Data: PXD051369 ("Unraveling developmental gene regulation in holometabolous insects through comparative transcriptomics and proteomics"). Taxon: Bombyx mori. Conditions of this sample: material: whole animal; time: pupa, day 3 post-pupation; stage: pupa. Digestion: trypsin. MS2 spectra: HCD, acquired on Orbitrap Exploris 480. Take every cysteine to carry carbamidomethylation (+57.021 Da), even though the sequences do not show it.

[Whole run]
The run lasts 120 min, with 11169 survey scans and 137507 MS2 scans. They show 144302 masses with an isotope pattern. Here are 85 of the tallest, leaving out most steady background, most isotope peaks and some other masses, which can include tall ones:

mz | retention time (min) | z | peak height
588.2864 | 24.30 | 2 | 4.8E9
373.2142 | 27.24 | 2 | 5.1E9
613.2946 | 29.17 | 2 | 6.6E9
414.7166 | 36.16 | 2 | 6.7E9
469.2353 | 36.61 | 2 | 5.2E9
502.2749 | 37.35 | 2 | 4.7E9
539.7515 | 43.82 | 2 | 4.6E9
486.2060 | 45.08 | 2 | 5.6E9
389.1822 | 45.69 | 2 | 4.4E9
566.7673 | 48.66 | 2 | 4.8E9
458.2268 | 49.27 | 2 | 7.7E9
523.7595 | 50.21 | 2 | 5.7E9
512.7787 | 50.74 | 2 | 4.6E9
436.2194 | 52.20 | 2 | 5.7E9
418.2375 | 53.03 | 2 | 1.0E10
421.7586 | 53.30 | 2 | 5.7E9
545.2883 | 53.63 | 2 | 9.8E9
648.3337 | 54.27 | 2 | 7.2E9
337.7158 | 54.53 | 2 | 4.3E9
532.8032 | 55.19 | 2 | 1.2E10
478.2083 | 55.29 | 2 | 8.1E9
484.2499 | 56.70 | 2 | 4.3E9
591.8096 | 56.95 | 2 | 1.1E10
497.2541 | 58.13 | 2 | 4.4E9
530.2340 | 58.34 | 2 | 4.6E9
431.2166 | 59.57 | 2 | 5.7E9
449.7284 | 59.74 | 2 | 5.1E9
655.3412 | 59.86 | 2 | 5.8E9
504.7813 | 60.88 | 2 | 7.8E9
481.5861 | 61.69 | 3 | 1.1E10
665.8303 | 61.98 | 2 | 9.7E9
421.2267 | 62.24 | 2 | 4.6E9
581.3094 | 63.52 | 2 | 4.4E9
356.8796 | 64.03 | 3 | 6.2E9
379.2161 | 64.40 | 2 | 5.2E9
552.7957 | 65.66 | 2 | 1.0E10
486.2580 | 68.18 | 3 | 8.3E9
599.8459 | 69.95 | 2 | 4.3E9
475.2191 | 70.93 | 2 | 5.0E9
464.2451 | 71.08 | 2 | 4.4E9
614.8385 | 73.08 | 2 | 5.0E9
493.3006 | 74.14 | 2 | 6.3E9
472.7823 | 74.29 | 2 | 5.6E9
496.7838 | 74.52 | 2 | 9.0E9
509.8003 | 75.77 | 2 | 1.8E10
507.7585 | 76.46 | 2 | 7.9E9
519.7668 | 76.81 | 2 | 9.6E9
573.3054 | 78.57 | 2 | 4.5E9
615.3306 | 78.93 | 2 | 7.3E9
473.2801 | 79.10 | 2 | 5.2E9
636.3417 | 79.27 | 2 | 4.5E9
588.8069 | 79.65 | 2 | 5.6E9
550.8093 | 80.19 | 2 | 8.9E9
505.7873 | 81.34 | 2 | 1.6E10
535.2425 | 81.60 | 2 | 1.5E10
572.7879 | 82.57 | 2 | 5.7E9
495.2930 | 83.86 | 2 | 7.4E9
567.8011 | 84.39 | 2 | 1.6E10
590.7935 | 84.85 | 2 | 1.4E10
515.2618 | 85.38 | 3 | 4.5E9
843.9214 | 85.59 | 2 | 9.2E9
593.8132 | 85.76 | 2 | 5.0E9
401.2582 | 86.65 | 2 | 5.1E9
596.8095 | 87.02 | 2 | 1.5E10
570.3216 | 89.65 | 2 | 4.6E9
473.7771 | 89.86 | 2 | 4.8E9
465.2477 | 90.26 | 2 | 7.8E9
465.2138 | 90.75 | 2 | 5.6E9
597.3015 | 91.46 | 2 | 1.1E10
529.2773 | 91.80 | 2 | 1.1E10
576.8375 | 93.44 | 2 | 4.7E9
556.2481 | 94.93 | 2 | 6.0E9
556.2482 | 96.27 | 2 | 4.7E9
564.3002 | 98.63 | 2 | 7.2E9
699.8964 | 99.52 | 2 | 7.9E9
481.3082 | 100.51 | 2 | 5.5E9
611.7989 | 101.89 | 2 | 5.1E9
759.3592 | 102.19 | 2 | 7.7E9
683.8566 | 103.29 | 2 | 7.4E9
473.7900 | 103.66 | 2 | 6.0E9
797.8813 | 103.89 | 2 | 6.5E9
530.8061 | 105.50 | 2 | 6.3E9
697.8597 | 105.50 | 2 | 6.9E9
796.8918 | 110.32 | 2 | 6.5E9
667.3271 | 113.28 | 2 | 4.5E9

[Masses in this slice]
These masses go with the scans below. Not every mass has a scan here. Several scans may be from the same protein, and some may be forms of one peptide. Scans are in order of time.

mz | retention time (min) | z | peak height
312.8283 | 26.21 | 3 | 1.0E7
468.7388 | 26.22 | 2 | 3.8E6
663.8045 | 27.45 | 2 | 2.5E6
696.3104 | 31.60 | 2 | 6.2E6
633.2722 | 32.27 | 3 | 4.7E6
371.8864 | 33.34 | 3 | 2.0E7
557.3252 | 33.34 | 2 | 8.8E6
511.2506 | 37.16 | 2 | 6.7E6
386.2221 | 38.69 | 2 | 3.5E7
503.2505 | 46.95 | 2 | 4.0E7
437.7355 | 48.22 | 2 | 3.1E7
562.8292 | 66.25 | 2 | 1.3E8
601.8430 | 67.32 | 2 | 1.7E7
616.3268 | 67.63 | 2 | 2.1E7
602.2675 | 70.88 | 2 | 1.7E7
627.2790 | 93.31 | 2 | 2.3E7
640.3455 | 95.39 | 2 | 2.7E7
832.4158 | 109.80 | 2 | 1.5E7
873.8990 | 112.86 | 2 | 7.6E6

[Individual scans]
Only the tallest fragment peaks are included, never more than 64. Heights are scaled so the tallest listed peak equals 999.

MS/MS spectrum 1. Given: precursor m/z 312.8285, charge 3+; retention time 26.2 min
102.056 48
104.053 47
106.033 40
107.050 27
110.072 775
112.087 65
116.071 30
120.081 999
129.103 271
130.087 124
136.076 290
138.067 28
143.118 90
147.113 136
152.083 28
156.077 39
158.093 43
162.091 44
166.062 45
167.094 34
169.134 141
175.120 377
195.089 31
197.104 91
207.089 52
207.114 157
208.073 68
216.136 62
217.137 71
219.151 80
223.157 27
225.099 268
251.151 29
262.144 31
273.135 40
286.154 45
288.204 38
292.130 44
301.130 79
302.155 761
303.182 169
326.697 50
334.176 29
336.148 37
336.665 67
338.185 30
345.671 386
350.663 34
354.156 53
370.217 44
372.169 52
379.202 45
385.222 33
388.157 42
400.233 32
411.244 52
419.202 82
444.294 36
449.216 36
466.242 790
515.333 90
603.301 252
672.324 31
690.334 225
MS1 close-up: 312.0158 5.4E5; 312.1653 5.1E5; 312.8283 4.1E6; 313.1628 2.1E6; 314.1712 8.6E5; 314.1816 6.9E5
Identified fragments:
* 175.120 = y1+
* 303.182 = y2+
* 466.242 = y3+
* 603.301 = y4+
* 302.155 = y4++
* 690.334 = y5+
* 345.671 = y5++
* 419.202 = y6++
* 334.176 = b3+
* 158.093 = y1-NH3+
* 286.154 = y2-NH3+
* 449.216 = y3-NH3+
* 672.324 = y5-H2O+
* 336.665 = y5-H2O++
* 219.151 = a2+
* 197.104 = internal SH-CO
* 207.089 = internal SH-H2O
* 225.099 = internal SH
* 273.135 = internal HY-CO
* 292.130 = internal YQ
* 301.130 = internal HY
* 354.156 = internal FSH-H2O
* 372.169 = internal FSH
* 110.072 = immonium H
* 112.087 = immonium R-NH3
* 120.081 = immonium F
* 136.076 = immonium Y
Proposed sequence: VFSHYQR
Posterior probability: 99%
Source protein: Protein Mo25 (A0A8R2MAX9)

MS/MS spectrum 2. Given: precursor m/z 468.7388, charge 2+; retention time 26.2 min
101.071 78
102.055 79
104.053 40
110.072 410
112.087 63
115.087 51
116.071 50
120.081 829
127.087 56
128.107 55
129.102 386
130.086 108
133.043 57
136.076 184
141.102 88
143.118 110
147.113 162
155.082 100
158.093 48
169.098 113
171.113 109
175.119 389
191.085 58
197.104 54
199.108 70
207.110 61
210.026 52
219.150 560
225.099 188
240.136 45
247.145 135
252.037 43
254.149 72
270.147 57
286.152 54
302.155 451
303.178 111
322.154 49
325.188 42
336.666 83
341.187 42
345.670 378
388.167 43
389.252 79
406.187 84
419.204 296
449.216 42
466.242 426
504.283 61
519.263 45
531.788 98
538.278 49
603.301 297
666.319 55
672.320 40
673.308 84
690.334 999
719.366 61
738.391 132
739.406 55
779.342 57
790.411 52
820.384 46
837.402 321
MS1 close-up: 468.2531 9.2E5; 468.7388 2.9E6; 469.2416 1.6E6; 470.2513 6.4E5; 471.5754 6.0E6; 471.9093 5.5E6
The same neutral mass as scan 1, at another charge and at about the same time. Recurring here: that scan's y1+, y2+, y3+, y4+, y4++, y5+, y5++ and y6++.
Identified fragments:
* 175.119 = y1+
* 303.178 = y2+
* 466.242 = y3+
* 603.301 = y4+
* 302.155 = y4++
* 690.334 = y5+
* 345.670 = y5++
* 837.402 = y6+
* 419.204 = y6++
* 247.145 = b2+
* 158.093 = y1-NH3+
* 286.152 = y2-NH3+
* 449.216 = y3-NH3+
* 672.320 = y5-H2O+
* 673.308 = y5-NH3+
* 336.666 = y5-H2O++
* 820.384 = y6-NH3+
* 219.150 = a2+
* 197.104 = internal SH-CO
* 225.099 = internal SH
* 101.071 = immonium Q
* 110.072 = immonium H
* 112.087 = immonium R-NH3
* 120.081 = immonium F
* 136.076 = immonium Y
Proposed sequence: VFSHYQR
Posterior probability: 99%
Source protein: Protein Mo25 (A0A8R2MAX9)
Probable co-eluting peptide: M(ox)ANTDLTR [z=2] - y3+ 389.252, y4+ 504.283, y6+ 719.366, y7+ 790.411

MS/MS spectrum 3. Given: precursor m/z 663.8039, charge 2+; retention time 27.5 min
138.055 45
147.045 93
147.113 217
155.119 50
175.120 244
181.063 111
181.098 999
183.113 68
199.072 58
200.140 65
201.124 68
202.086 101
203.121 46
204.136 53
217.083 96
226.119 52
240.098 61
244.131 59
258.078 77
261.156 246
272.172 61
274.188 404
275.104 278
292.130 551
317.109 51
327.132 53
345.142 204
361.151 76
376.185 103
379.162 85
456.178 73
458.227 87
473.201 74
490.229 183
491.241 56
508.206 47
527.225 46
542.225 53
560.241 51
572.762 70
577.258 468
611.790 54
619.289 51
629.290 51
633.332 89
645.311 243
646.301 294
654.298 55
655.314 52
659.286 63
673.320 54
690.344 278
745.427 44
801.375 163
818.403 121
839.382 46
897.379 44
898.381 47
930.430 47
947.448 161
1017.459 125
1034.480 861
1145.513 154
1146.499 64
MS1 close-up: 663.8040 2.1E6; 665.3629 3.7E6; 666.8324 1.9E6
Identified fragments:
* 147.113 = y1+
* 261.156 = y2+
* 376.185 = y3+
* 490.229 = y4+
* 577.258 = y5+
* 690.344 = y6+
* 818.403 = y7+
* 947.448 = y8+
* 1034.480 = y9+
* 292.130 = b2+
* 379.162 = b3+
* 508.206 = b4+
* 244.131 = y2-NH3+
* 473.201 = y4-NH3+
* 560.241 = y5-NH3+
* 673.320 = y6-NH3+
* 801.375 = y7-NH3+
* 930.430 = y8-NH3+
* 1017.459 = y9-NH3+
* 1145.513 = y10-NH3+
* 572.762 = y10-H2O++
* 275.104 = b2-NH3+
* 361.151 = b3-H2O+
* 654.298 = parent-H2O++
* 183.113 = internal LS-H2O
* 199.072 = internal SE-H2O
* 201.124 = internal LS
* 217.083 = internal SE
* 317.109 = internal SND
* 327.132 = internal QSE-H2O
* 345.142 = internal QSE
* 458.227 = internal SEQL
Proposed sequence: YQSEQLSNDNK as its M+1 isotope
Posterior probability: 99%
Source protein: Protein farnesyltransferase/geranylgeranyltransferase type-1 subunit alpha (FNTA, E2QC36)

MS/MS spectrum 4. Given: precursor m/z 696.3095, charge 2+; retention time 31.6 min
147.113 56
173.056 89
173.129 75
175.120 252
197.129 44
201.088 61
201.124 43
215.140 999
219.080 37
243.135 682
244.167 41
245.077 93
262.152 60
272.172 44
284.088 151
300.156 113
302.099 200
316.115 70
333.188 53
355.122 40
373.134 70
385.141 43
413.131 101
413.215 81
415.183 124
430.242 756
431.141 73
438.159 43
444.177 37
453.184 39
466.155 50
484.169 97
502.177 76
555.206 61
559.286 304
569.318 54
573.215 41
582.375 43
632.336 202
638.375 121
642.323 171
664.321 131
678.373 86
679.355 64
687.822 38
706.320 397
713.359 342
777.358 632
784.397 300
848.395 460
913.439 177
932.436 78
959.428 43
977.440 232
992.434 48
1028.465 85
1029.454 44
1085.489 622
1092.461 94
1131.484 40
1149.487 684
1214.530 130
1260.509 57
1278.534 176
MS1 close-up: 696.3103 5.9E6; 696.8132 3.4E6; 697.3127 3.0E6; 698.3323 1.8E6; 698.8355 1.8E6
Identified fragments:
* 175.120 = y1+
* 262.152 = y2+
* 333.188 = y3+
* 430.242 = y4+
* 559.286 = y5+
* 706.320 = y6+
* 777.358 = y7+
* 848.395 = y8+
* 977.440 = y9+
* 1092.461 = y10+
* 1149.487 = y11+
* 1278.534 = y12+
* 243.135 = b2+
* 300.156 = b3+
* 415.183 = b4+
* 413.215 = y4-NH3+
* 642.323 = y6-CH4SO+
* 713.359 = y7-CH4SO+
* 784.397 = y8-CH4SO+
* 913.439 = y9-CH4SO+
* 959.428 = y9-H2O+
* 1028.465 = y10-CH4SO+
* 1085.489 = y11-CH4SO+
* 1131.484 = y11-H2O+
* 1214.530 = y12-CH4SO+
* 1260.509 = y12-H2O+
* 215.140 = a2+
* 173.056 = internal GD
* 201.088 = internal EA
* 219.080 = internal AM(ox)
* 245.077 = internal DE
* 284.088 = internal EGD-H2O
* 302.099 = internal EGD
* 316.115 = internal DEA
* 373.134 = internal GDEA
* 431.141 = internal EGDE
Proposed sequence: IEGDEAAM(ox)EPASR
Posterior probability: 99%
Source protein: DNA-directed RNA polymerases I, II, and III subunit RPABC3 (101744611, A0A8R1WH48)

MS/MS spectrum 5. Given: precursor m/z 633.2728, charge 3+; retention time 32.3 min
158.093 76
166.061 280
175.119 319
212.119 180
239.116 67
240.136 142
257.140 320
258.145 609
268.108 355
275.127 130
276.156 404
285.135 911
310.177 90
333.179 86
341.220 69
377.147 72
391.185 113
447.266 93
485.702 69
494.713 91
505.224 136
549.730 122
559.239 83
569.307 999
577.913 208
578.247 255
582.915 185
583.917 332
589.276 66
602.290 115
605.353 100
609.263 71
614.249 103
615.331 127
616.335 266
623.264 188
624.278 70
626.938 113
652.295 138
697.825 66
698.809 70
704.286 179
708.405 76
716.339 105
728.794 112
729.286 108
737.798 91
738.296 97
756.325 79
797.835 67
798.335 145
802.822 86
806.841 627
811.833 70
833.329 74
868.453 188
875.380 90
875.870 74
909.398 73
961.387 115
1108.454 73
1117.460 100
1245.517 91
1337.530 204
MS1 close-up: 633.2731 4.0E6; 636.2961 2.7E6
Identified fragments:
* 276.156 = y2+
* 391.185 = y3+
* 505.224 = y4+
* 652.295 = y5+
* 909.398 = y7+
* 698.809 = y11++
* 756.325 = y12++
* 806.841 = y13++
* 875.380 = y14++
* 583.917 = y14+++
* 285.135 = b2+
* 494.713 = b8++
* 1117.460 = b9+
* 559.239 = b9++
* 1245.517 = b10+
* 623.264 = b10++
* 258.145 = y2-H2O+
* 797.835 = y13-H2O++
* 798.335 = y13-NH3++
* 485.702 = b8-H2O++
* 614.249 = b10-H2O++
* 802.822 = b13-NH3++
* 257.140 = a2+
* 626.938 = parent-H2O+++
* 239.116 = internal HT
* 377.147 = internal FND
Proposed sequence: FHTDRSEDEQFNDEK as its M+1 isotope
Posterior probability: 99%
Source protein: Protein Mo25 (A0A8R2MAX9)

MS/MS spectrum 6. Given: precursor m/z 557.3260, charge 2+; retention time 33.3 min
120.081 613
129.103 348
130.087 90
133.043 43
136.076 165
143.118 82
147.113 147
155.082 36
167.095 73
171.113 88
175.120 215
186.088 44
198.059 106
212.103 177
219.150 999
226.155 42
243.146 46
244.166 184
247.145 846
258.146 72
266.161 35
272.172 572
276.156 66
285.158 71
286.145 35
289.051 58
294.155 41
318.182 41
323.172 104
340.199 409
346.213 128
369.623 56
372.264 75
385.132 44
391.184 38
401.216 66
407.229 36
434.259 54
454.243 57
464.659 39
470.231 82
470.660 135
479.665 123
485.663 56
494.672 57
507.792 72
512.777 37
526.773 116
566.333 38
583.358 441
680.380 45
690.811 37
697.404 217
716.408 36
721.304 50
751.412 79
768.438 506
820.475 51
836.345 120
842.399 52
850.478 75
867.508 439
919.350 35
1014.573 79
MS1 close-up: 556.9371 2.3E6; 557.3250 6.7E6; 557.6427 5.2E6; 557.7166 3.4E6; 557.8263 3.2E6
Identified fragments:
* 147.113 = y1+
* 244.166 = y2+
* 372.264 = y3+
* 583.358 = y5+
* 697.404 = y6+
* 768.438 = y7+
* 867.508 = y8+
* 434.259 = y8++
* 1014.573 = y9+
* 507.792 = y9++
* 247.145 = b2+
* 346.213 = b3+
* 129.103 = y1-H2O+
* 130.087 = y1-NH3+
* 226.155 = y2-H2O+
* 566.333 = y5-NH3+
* 680.380 = y6-NH3+
* 751.412 = y7-NH3+
* 850.478 = y8-NH3+
* 219.150 = a2+
* 143.118 = internal VA-CO
* 171.113 = internal VA
* 186.088 = internal AN
* 212.103 = internal NP
* 243.146 = internal NK
* 285.158 = internal VAN
* 318.182 = internal FVA
* 340.199 = internal PNK
* 454.243 = internal NPNK
* 120.081 = immonium F
Proposed sequence: VFVANPNKPK
Posterior probability: 99%
Source protein: Protein Mo25 (A0A8R2MAX9)

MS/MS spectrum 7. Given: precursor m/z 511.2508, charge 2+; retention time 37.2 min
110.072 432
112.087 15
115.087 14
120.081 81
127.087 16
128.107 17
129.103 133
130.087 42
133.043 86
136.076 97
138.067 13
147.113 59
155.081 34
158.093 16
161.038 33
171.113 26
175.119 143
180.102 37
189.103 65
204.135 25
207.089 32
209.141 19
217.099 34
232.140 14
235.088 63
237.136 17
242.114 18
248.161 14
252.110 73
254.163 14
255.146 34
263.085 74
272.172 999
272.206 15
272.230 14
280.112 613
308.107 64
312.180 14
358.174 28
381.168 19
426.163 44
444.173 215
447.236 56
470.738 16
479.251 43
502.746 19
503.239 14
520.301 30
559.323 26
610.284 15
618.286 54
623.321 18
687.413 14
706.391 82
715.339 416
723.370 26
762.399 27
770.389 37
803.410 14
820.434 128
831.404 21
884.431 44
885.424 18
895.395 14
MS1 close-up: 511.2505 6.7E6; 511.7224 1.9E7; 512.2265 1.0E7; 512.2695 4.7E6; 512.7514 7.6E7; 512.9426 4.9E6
Identified fragments:
* 175.119 = y1+
* 623.321 = y5+
* 770.389 = y6+
* 884.431 = y7+
* 252.110 = b2+
* 158.093 = y1-NH3+
* 559.323 = y5-CH4SO+
* 706.391 = y6-CH4SO+
* 820.434 = y7-CH4SO+
* 381.168 = b3-H2O+
* 479.251 = parent-CH4SO++
* 110.072 = immonium H
* 112.087 = immonium R-NH3
* 120.081 = immonium F
Proposed sequence: HNFSIM(ox)TR
Posterior probability: 98%
Source protein: Protein Mo25 (A0A8R2MAX9)

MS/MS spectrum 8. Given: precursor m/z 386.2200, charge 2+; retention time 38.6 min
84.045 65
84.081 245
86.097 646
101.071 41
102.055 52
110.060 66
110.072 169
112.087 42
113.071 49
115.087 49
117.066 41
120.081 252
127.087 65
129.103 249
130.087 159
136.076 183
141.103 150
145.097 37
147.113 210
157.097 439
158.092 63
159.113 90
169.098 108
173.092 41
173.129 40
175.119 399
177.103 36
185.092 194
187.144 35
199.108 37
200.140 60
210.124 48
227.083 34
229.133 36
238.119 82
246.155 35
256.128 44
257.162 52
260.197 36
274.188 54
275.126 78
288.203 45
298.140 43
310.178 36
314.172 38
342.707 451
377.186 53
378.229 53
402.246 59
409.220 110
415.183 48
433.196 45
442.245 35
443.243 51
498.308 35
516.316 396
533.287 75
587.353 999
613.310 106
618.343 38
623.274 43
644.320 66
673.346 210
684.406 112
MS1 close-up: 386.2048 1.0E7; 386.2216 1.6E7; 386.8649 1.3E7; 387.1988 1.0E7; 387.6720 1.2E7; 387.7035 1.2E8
Identified fragments:
* 175.119 = y1+
* 274.188 = y2+
* 516.316 = y4+
* 587.353 = y5+
* 684.406 = y6+
* 342.707 = y6++
* 185.092 = b2+
* 256.128 = b3+
* 158.092 = y1-NH3+
* 257.162 = y2-NH3+
* 498.308 = y4-H2O+
* 238.119 = b3-H2O+
* 157.097 = a2+
* 141.103 = internal PA-CO
* 169.098 = internal PA
* 298.140 = internal PAE
* 314.172 = internal AEL
* 84.045 = immonium E-H2O
* 86.097 = immonium L/I
* 102.055 = immonium E
* 112.087 = immonium R-NH3
Proposed sequence: SPAELVR
Posterior probability: 90%
Source protein: Protein Mo25 (A0A8R2MAX9)

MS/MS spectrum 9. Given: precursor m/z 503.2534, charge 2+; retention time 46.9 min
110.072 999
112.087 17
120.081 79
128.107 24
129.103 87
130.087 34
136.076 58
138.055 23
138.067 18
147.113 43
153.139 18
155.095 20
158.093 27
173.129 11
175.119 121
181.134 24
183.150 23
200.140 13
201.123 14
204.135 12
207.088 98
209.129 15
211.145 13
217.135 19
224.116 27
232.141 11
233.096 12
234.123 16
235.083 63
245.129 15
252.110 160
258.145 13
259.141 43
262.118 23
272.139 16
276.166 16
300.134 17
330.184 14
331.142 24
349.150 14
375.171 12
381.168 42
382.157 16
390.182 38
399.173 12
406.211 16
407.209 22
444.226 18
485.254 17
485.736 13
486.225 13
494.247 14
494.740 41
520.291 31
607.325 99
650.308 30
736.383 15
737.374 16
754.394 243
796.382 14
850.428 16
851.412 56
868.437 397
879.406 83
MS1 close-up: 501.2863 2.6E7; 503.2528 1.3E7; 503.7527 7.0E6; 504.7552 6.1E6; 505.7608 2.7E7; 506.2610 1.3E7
Compared with scan 7, the neutral mass is about 15.99 Da lighter. The peaks in common include scan 7's b2+ and y1+. Shifted by that mass: scan 7's y5+ to 607.325, y6+ to 754.394, y7+ to 868.437.
Identified fragments:
* 175.119 = y1+
* 276.166 = y2+
* 407.209 = y3+
* 520.291 = y4+
* 607.325 = y5+
* 754.394 = y6+
* 868.437 = y7+
* 252.110 = b2+
* 158.093 = y1-NH3+
* 259.141 = y2-NH3+
* 390.182 = y3-NH3+
* 736.383 = y6-H2O+
* 737.374 = y6-NH3+
* 850.428 = y7-H2O+
* 851.412 = y7-NH3+
* 235.083 = b2-NH3+
* 381.168 = b3-H2O+
* 224.116 = a2+
* 494.247 = parent-H2O++
* 494.740 = parent-NH3++
* 173.129 = internal SI-CO
* 201.123 = internal SI
* 233.096 = internal MT
* 234.123 = internal NF-CO
* 262.118 = internal NF
* 331.142 = internal NFS-H2O
* 349.150 = internal NFS
* 110.072 = immonium H
* 112.087 = immonium R-NH3
* 120.081 = immonium F
Proposed sequence: HNFSIMTR
Posterior probability: 99%
Source protein: Protein Mo25 (A0A8R2MAX9)

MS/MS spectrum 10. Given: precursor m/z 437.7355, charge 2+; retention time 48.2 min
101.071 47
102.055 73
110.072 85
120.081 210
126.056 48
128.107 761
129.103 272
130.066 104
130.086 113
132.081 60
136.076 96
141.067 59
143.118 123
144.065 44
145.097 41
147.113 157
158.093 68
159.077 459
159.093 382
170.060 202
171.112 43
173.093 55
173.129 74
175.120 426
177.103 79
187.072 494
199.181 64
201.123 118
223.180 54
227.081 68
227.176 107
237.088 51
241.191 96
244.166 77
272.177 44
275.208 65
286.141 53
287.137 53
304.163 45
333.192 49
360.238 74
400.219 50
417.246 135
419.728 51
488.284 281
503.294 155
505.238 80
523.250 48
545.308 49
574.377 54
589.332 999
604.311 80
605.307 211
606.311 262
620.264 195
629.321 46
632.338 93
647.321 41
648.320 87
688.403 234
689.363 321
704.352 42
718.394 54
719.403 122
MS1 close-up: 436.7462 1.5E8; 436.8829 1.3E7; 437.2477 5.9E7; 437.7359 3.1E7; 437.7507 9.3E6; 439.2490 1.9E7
Identified fragments:
* 175.120 = y1+
* 304.163 = y2+
* 417.246 = y3+
* 488.284 = y4+
* 589.332 = y5+
* 688.403 = y6+
* 187.072 = b2+
* 286.141 = b3+
* 158.093 = y1-NH3+
* 287.137 = y2-NH3+
* 400.219 = y3-NH3+
* 159.077 = a2+
* 102.055 = immonium E
Proposed sequence: DAVTALER
Posterior probability: 99%
Source protein: Protein Mo25 (A0A8R2MAX9)

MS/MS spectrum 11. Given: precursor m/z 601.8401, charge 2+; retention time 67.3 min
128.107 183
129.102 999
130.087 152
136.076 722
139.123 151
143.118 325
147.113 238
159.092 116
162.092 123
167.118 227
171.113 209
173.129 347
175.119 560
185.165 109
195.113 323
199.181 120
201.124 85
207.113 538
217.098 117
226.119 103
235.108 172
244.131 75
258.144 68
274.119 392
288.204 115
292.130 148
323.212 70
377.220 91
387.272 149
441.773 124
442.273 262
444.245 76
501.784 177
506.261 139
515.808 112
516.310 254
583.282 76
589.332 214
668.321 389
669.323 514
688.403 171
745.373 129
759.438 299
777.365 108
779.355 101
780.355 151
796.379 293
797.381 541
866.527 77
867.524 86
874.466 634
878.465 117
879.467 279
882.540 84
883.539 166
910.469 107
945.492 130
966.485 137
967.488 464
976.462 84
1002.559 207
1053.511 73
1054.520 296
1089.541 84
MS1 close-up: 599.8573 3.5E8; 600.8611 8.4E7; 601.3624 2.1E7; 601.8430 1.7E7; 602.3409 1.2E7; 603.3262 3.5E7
Against scan 10, the neutral mass is about 328.21 Da heavier. Recurring here: that scan's y1+, y5+ and y6+.
Identified fragments:
* 175.119 = y1+
* 589.332 = y5+
* 688.403 = y6+
* 759.438 = y7+
* 874.466 = y8+
* 1002.559 = y9+
* 501.784 = y9++
* 201.124 = b2+
* 444.245 = b4+
* 258.144 = b5++
* 173.129 = a2+
Proposed sequence: SLKDAVTALER
Posterior probability: 90%
Source protein: Protein Mo25 (A0A8R2MAX9)

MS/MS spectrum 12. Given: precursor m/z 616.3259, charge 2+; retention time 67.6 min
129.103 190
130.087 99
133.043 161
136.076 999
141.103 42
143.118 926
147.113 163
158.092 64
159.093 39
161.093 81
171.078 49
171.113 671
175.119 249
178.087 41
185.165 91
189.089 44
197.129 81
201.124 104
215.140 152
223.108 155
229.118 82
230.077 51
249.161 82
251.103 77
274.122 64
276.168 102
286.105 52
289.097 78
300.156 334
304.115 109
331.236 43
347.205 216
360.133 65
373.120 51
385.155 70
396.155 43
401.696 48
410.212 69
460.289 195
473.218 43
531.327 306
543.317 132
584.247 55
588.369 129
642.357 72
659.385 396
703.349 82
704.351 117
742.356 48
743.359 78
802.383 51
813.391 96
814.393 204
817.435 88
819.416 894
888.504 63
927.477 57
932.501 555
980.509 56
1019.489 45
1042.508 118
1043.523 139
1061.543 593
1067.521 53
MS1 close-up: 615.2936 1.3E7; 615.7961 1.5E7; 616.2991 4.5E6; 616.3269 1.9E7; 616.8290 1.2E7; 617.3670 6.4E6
Identified fragments:
* 175.119 = y1+
* 276.168 = y2+
* 347.205 = y3+
* 460.289 = y4+
* 531.327 = y5+
* 659.385 = y6+
* 819.416 = y7+
* 410.212 = y7++
* 932.501 = y8+
* 1061.543 = y9+
* 171.113 = b2+
* 300.156 = b3+
* 158.092 = y1-NH3+
* 642.357 = y6-NH3+
* 802.383 = y7-NH3+
* 401.696 = y7-NH3++
* 143.118 = a2+
* 201.124 = internal VE-CO
* 229.118 = internal VE
* 274.122 = internal LC
* 289.097 = internal CQ
* 360.133 = internal CQA
* 473.218 = internal LCQA
* 133.043 = immonium C(cam)
Proposed sequence: AVELCQALATR
Posterior probability: 99%
Source protein: Protein farnesyltransferase/geranylgeranyltransferase type-1 subunit alpha (FNTA, E2QC36)

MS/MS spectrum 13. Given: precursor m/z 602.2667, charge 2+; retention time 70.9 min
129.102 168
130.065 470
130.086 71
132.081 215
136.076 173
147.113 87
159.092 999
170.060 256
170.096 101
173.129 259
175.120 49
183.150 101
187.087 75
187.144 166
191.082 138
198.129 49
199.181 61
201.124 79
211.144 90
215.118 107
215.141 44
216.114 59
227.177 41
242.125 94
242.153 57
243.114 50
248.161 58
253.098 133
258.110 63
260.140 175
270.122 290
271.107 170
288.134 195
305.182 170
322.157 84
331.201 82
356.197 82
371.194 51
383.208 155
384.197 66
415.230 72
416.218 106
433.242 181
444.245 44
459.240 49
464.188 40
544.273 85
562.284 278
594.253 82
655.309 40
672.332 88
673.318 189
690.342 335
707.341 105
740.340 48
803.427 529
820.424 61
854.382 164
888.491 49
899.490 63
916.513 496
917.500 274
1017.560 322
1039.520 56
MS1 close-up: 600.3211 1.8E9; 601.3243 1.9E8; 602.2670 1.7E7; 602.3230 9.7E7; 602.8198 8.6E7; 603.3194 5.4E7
Identified fragments:
* 175.120 = y1+
* 854.382 = y6+
* 464.188 = b3+
* 740.340 = b5+
* 322.157 = a2+
* 136.076 = immonium Y
* 159.092 = immonium W
Proposed sequence: YWNYLCER
Posterior probability: 98%
Source protein: Protein farnesyltransferase/geranylgeranyltransferase type-1 subunit alpha (FNTA, E2QC36)

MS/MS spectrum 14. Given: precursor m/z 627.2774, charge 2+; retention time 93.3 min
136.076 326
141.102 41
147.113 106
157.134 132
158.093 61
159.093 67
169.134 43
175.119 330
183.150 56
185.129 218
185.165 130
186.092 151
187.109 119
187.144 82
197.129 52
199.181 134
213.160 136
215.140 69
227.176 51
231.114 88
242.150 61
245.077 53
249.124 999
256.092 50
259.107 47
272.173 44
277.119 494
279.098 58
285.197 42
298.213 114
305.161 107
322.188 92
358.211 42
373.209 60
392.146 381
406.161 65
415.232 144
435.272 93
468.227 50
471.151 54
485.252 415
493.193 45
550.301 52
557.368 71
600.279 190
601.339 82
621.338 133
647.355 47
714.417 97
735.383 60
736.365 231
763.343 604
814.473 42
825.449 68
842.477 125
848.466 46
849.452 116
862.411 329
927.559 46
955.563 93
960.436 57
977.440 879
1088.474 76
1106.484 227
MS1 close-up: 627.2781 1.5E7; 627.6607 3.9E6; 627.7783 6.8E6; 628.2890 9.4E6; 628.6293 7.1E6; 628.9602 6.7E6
Identified fragments:
* 175.119 = y1+
* 322.188 = y2+
* 485.252 = y3+
* 600.279 = y4+
* 763.343 = y5+
* 862.411 = y6+
* 977.440 = y7+
* 1106.484 = y8+
* 277.119 = b2+
* 392.146 = b3+
* 158.093 = y1-NH3+
* 305.161 = y2-NH3+
* 468.227 = y3-NH3+
* 1088.474 = y8-H2O+
* 259.107 = b2-H2O+
* 249.124 = a2+
* 245.077 = internal ED
* 279.098 = internal YD
* 493.193 = internal DVYD
* 136.076 = immonium Y
Proposed sequence: FEDVYDYFR
Posterior probability: 99%
Source protein: Protein farnesyltransferase/geranylgeranyltransferase type-1 subunit alpha (FNTA, E2QC36)

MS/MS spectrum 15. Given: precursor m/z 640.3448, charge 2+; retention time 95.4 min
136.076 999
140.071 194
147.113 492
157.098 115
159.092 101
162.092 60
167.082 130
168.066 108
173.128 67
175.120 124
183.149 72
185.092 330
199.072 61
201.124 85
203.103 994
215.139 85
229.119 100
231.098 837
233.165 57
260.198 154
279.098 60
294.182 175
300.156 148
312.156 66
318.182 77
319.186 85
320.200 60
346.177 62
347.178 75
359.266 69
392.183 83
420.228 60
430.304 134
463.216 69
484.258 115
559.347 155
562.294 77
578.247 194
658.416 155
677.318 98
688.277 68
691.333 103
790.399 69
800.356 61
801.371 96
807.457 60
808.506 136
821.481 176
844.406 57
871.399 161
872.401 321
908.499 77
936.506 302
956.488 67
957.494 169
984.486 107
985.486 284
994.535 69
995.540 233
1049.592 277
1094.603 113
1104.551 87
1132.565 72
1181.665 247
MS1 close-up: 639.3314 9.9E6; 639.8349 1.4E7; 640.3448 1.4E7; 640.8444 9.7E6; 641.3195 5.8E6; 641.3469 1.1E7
Identified fragments:
* 147.113 = y1+
* 260.198 = y2+
* 359.266 = y3+
* 430.304 = y4+
* 559.347 = y5+
* 658.416 = y6+
* 821.481 = y7+
* 936.506 = y8+
* 1049.592 = y9+
* 231.098 = b2+
* 203.103 = a2+
* 201.124 = internal LD-CO
* 229.119 = internal LD
* 279.098 = internal DY
* 300.156 = internal VEA
* 392.183 = internal LDY
* 136.076 = immonium Y
Proposed sequence: TELDYVEAVIK
Posterior probability: 99%
Source protein: Protein farnesyltransferase/geranylgeranyltransferase type-1 subunit alpha (FNTA, E2QC36)

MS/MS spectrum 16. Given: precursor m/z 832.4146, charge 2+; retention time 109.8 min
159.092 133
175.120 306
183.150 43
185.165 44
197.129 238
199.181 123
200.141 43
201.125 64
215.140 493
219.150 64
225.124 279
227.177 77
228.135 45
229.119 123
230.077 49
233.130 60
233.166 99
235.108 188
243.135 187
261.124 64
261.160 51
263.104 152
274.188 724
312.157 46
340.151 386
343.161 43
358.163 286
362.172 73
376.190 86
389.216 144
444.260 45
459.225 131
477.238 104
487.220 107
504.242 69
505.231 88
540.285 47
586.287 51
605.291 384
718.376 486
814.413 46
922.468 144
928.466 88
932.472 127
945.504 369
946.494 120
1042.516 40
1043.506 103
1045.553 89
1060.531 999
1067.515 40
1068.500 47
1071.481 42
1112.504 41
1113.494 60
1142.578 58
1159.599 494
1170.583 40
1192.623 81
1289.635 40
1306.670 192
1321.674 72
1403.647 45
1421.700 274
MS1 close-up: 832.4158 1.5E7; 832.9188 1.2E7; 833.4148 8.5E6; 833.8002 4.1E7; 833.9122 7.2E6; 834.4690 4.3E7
Identified fragments:
* 175.120 = y1+
* 274.188 = y2+
* 389.216 = y3+
* 504.242 = y4+
* 605.291 = y5+
* 718.376 = y6+
* 945.504 = y8+
* 1060.531 = y9+
* 1159.599 = y10+
* 1306.670 = y11+
* 1421.700 = y12+
* 243.135 = b2+
* 358.163 = b3+
* 505.231 = b4+
* 1043.506 = y9-NH3+
* 1289.635 = y11-NH3+
* 225.124 = b2-H2O+
* 340.151 = b3-H2O+
* 487.220 = b4-H2O+
* 586.287 = b5-H2O+
* 1042.516 = b9-NH3+
* 1142.578 = b10-H2O+
* 215.140 = a2+
* 477.238 = a4+
* 199.181 = internal LI-CO
* 200.141 = internal NL-CO
* 201.125 = internal LD-CO
* 227.177 = internal LI
* 228.135 = internal NL
* 229.119 = internal LD
* 230.077 = internal DN
* 235.108 = internal DF-CO
* 263.104 = internal DF
* 343.161 = internal DNL
* 362.172 = internal DFV
* 376.190 = internal LDF
Proposed sequence: ELDFVDNLITDDVR
Posterior probability: 99%
Source protein: Protein farnesyltransferase/geranylgeranyltransferase type-1 subunit alpha (FNTA, E2QC36)

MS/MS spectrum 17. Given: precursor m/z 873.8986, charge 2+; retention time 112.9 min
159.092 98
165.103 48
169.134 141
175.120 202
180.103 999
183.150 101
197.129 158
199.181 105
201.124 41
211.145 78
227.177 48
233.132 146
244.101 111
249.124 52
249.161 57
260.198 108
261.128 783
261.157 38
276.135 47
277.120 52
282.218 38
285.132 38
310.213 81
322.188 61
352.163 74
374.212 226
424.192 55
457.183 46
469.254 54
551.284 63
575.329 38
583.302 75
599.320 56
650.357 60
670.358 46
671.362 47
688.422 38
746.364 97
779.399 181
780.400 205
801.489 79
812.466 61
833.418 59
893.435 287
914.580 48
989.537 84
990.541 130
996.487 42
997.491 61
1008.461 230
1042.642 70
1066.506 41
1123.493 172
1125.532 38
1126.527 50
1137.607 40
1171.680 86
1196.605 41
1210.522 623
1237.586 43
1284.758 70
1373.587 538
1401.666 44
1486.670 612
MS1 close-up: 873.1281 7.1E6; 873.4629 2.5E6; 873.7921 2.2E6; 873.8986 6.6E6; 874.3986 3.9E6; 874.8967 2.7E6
Identified fragments:
* 175.120 = y1+
* 322.188 = y2+
* 469.254 = y3+
* 583.302 = y4+
* 746.364 = y5+
* 893.435 = y6+
* 1008.461 = y7+
* 1123.493 = y8+
* 1210.522 = y9+
* 1373.587 = y10+
* 1486.670 = y11+
* 261.128 = b2+
* 374.212 = b3+
* 197.129 = b2-CH4SO+
* 310.213 = b3-CH4SO+
* 233.132 = a2+
* 424.192 = internal M(ox)LY
Proposed sequence: IM(ox)LYSDDFYNFFR
Posterior probability: 99%
Source protein: Protein Mo25 (A0A8R2MAX9)

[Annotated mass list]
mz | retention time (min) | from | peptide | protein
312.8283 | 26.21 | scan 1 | VFSHYQR | Protein Mo25 (A0A8R2MAX9)
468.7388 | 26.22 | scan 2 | VFSHYQR | Protein Mo25 (A0A8R2MAX9)
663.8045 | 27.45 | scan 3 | YQSEQLSNDNK as its M+1 isotope | FNTA
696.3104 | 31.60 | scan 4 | IEGDEAAM(ox)EPASR | DNA-directed RNA polymerases I, II, and III subunit RPABC3 (A0A8R1WH48)
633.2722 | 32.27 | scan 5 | FHTDRSEDEQFNDEK as its M+1 isotope | Protein Mo25 (A0A8R2MAX9)
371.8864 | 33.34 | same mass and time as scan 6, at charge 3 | VFVANPNKPK | Protein Mo25 (A0A8R2MAX9)
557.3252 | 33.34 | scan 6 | VFVANPNKPK | Protein Mo25 (A0A8R2MAX9)
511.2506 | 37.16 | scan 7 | HNFSIM(ox)TR | Protein Mo25 (A0A8R2MAX9)
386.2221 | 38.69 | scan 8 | SPAELVR | Protein Mo25 (A0A8R2MAX9)
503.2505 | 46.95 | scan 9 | HNFSIMTR | Protein Mo25 (A0A8R2MAX9)
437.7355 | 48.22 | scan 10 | DAVTALER | Protein Mo25 (A0A8R2MAX9)
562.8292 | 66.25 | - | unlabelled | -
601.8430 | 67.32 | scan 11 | SLKDAVTALER | Protein Mo25 (A0A8R2MAX9)
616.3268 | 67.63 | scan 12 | AVELCQALATR | FNTA
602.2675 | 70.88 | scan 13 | YWNYLCER | FNTA
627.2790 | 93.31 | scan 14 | FEDVYDYFR | FNTA
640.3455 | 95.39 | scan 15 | TELDYVEAVIK | FNTA
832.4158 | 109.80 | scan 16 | ELDFVDNLITDDVR | FNTA
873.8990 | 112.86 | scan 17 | IM(ox)LYSDDFYNFFR | Protein Mo25 (A0A8R2MAX9)

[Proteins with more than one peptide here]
- Scans 1, 2, 5, 6, 7, 8, 9, 10, 11 and 17: 8 peptides of Protein Mo25 (A0A8R2MAX9). These scans cover residues 10-27, 156-168, 207-213, 238-245, 277-286 and 306-320 of its 335 residues.
- Scans 3, 12, 13, 14, 15 and 16: 6 peptides of Protein farnesyltransferase/geranylgeranyltransferase type-1 subunit alpha (FNTA, E2QC36). These scans cover residues 44-52, 98-108, 167-180, 287-297, 305-312 and 316-326 of its 334 residues.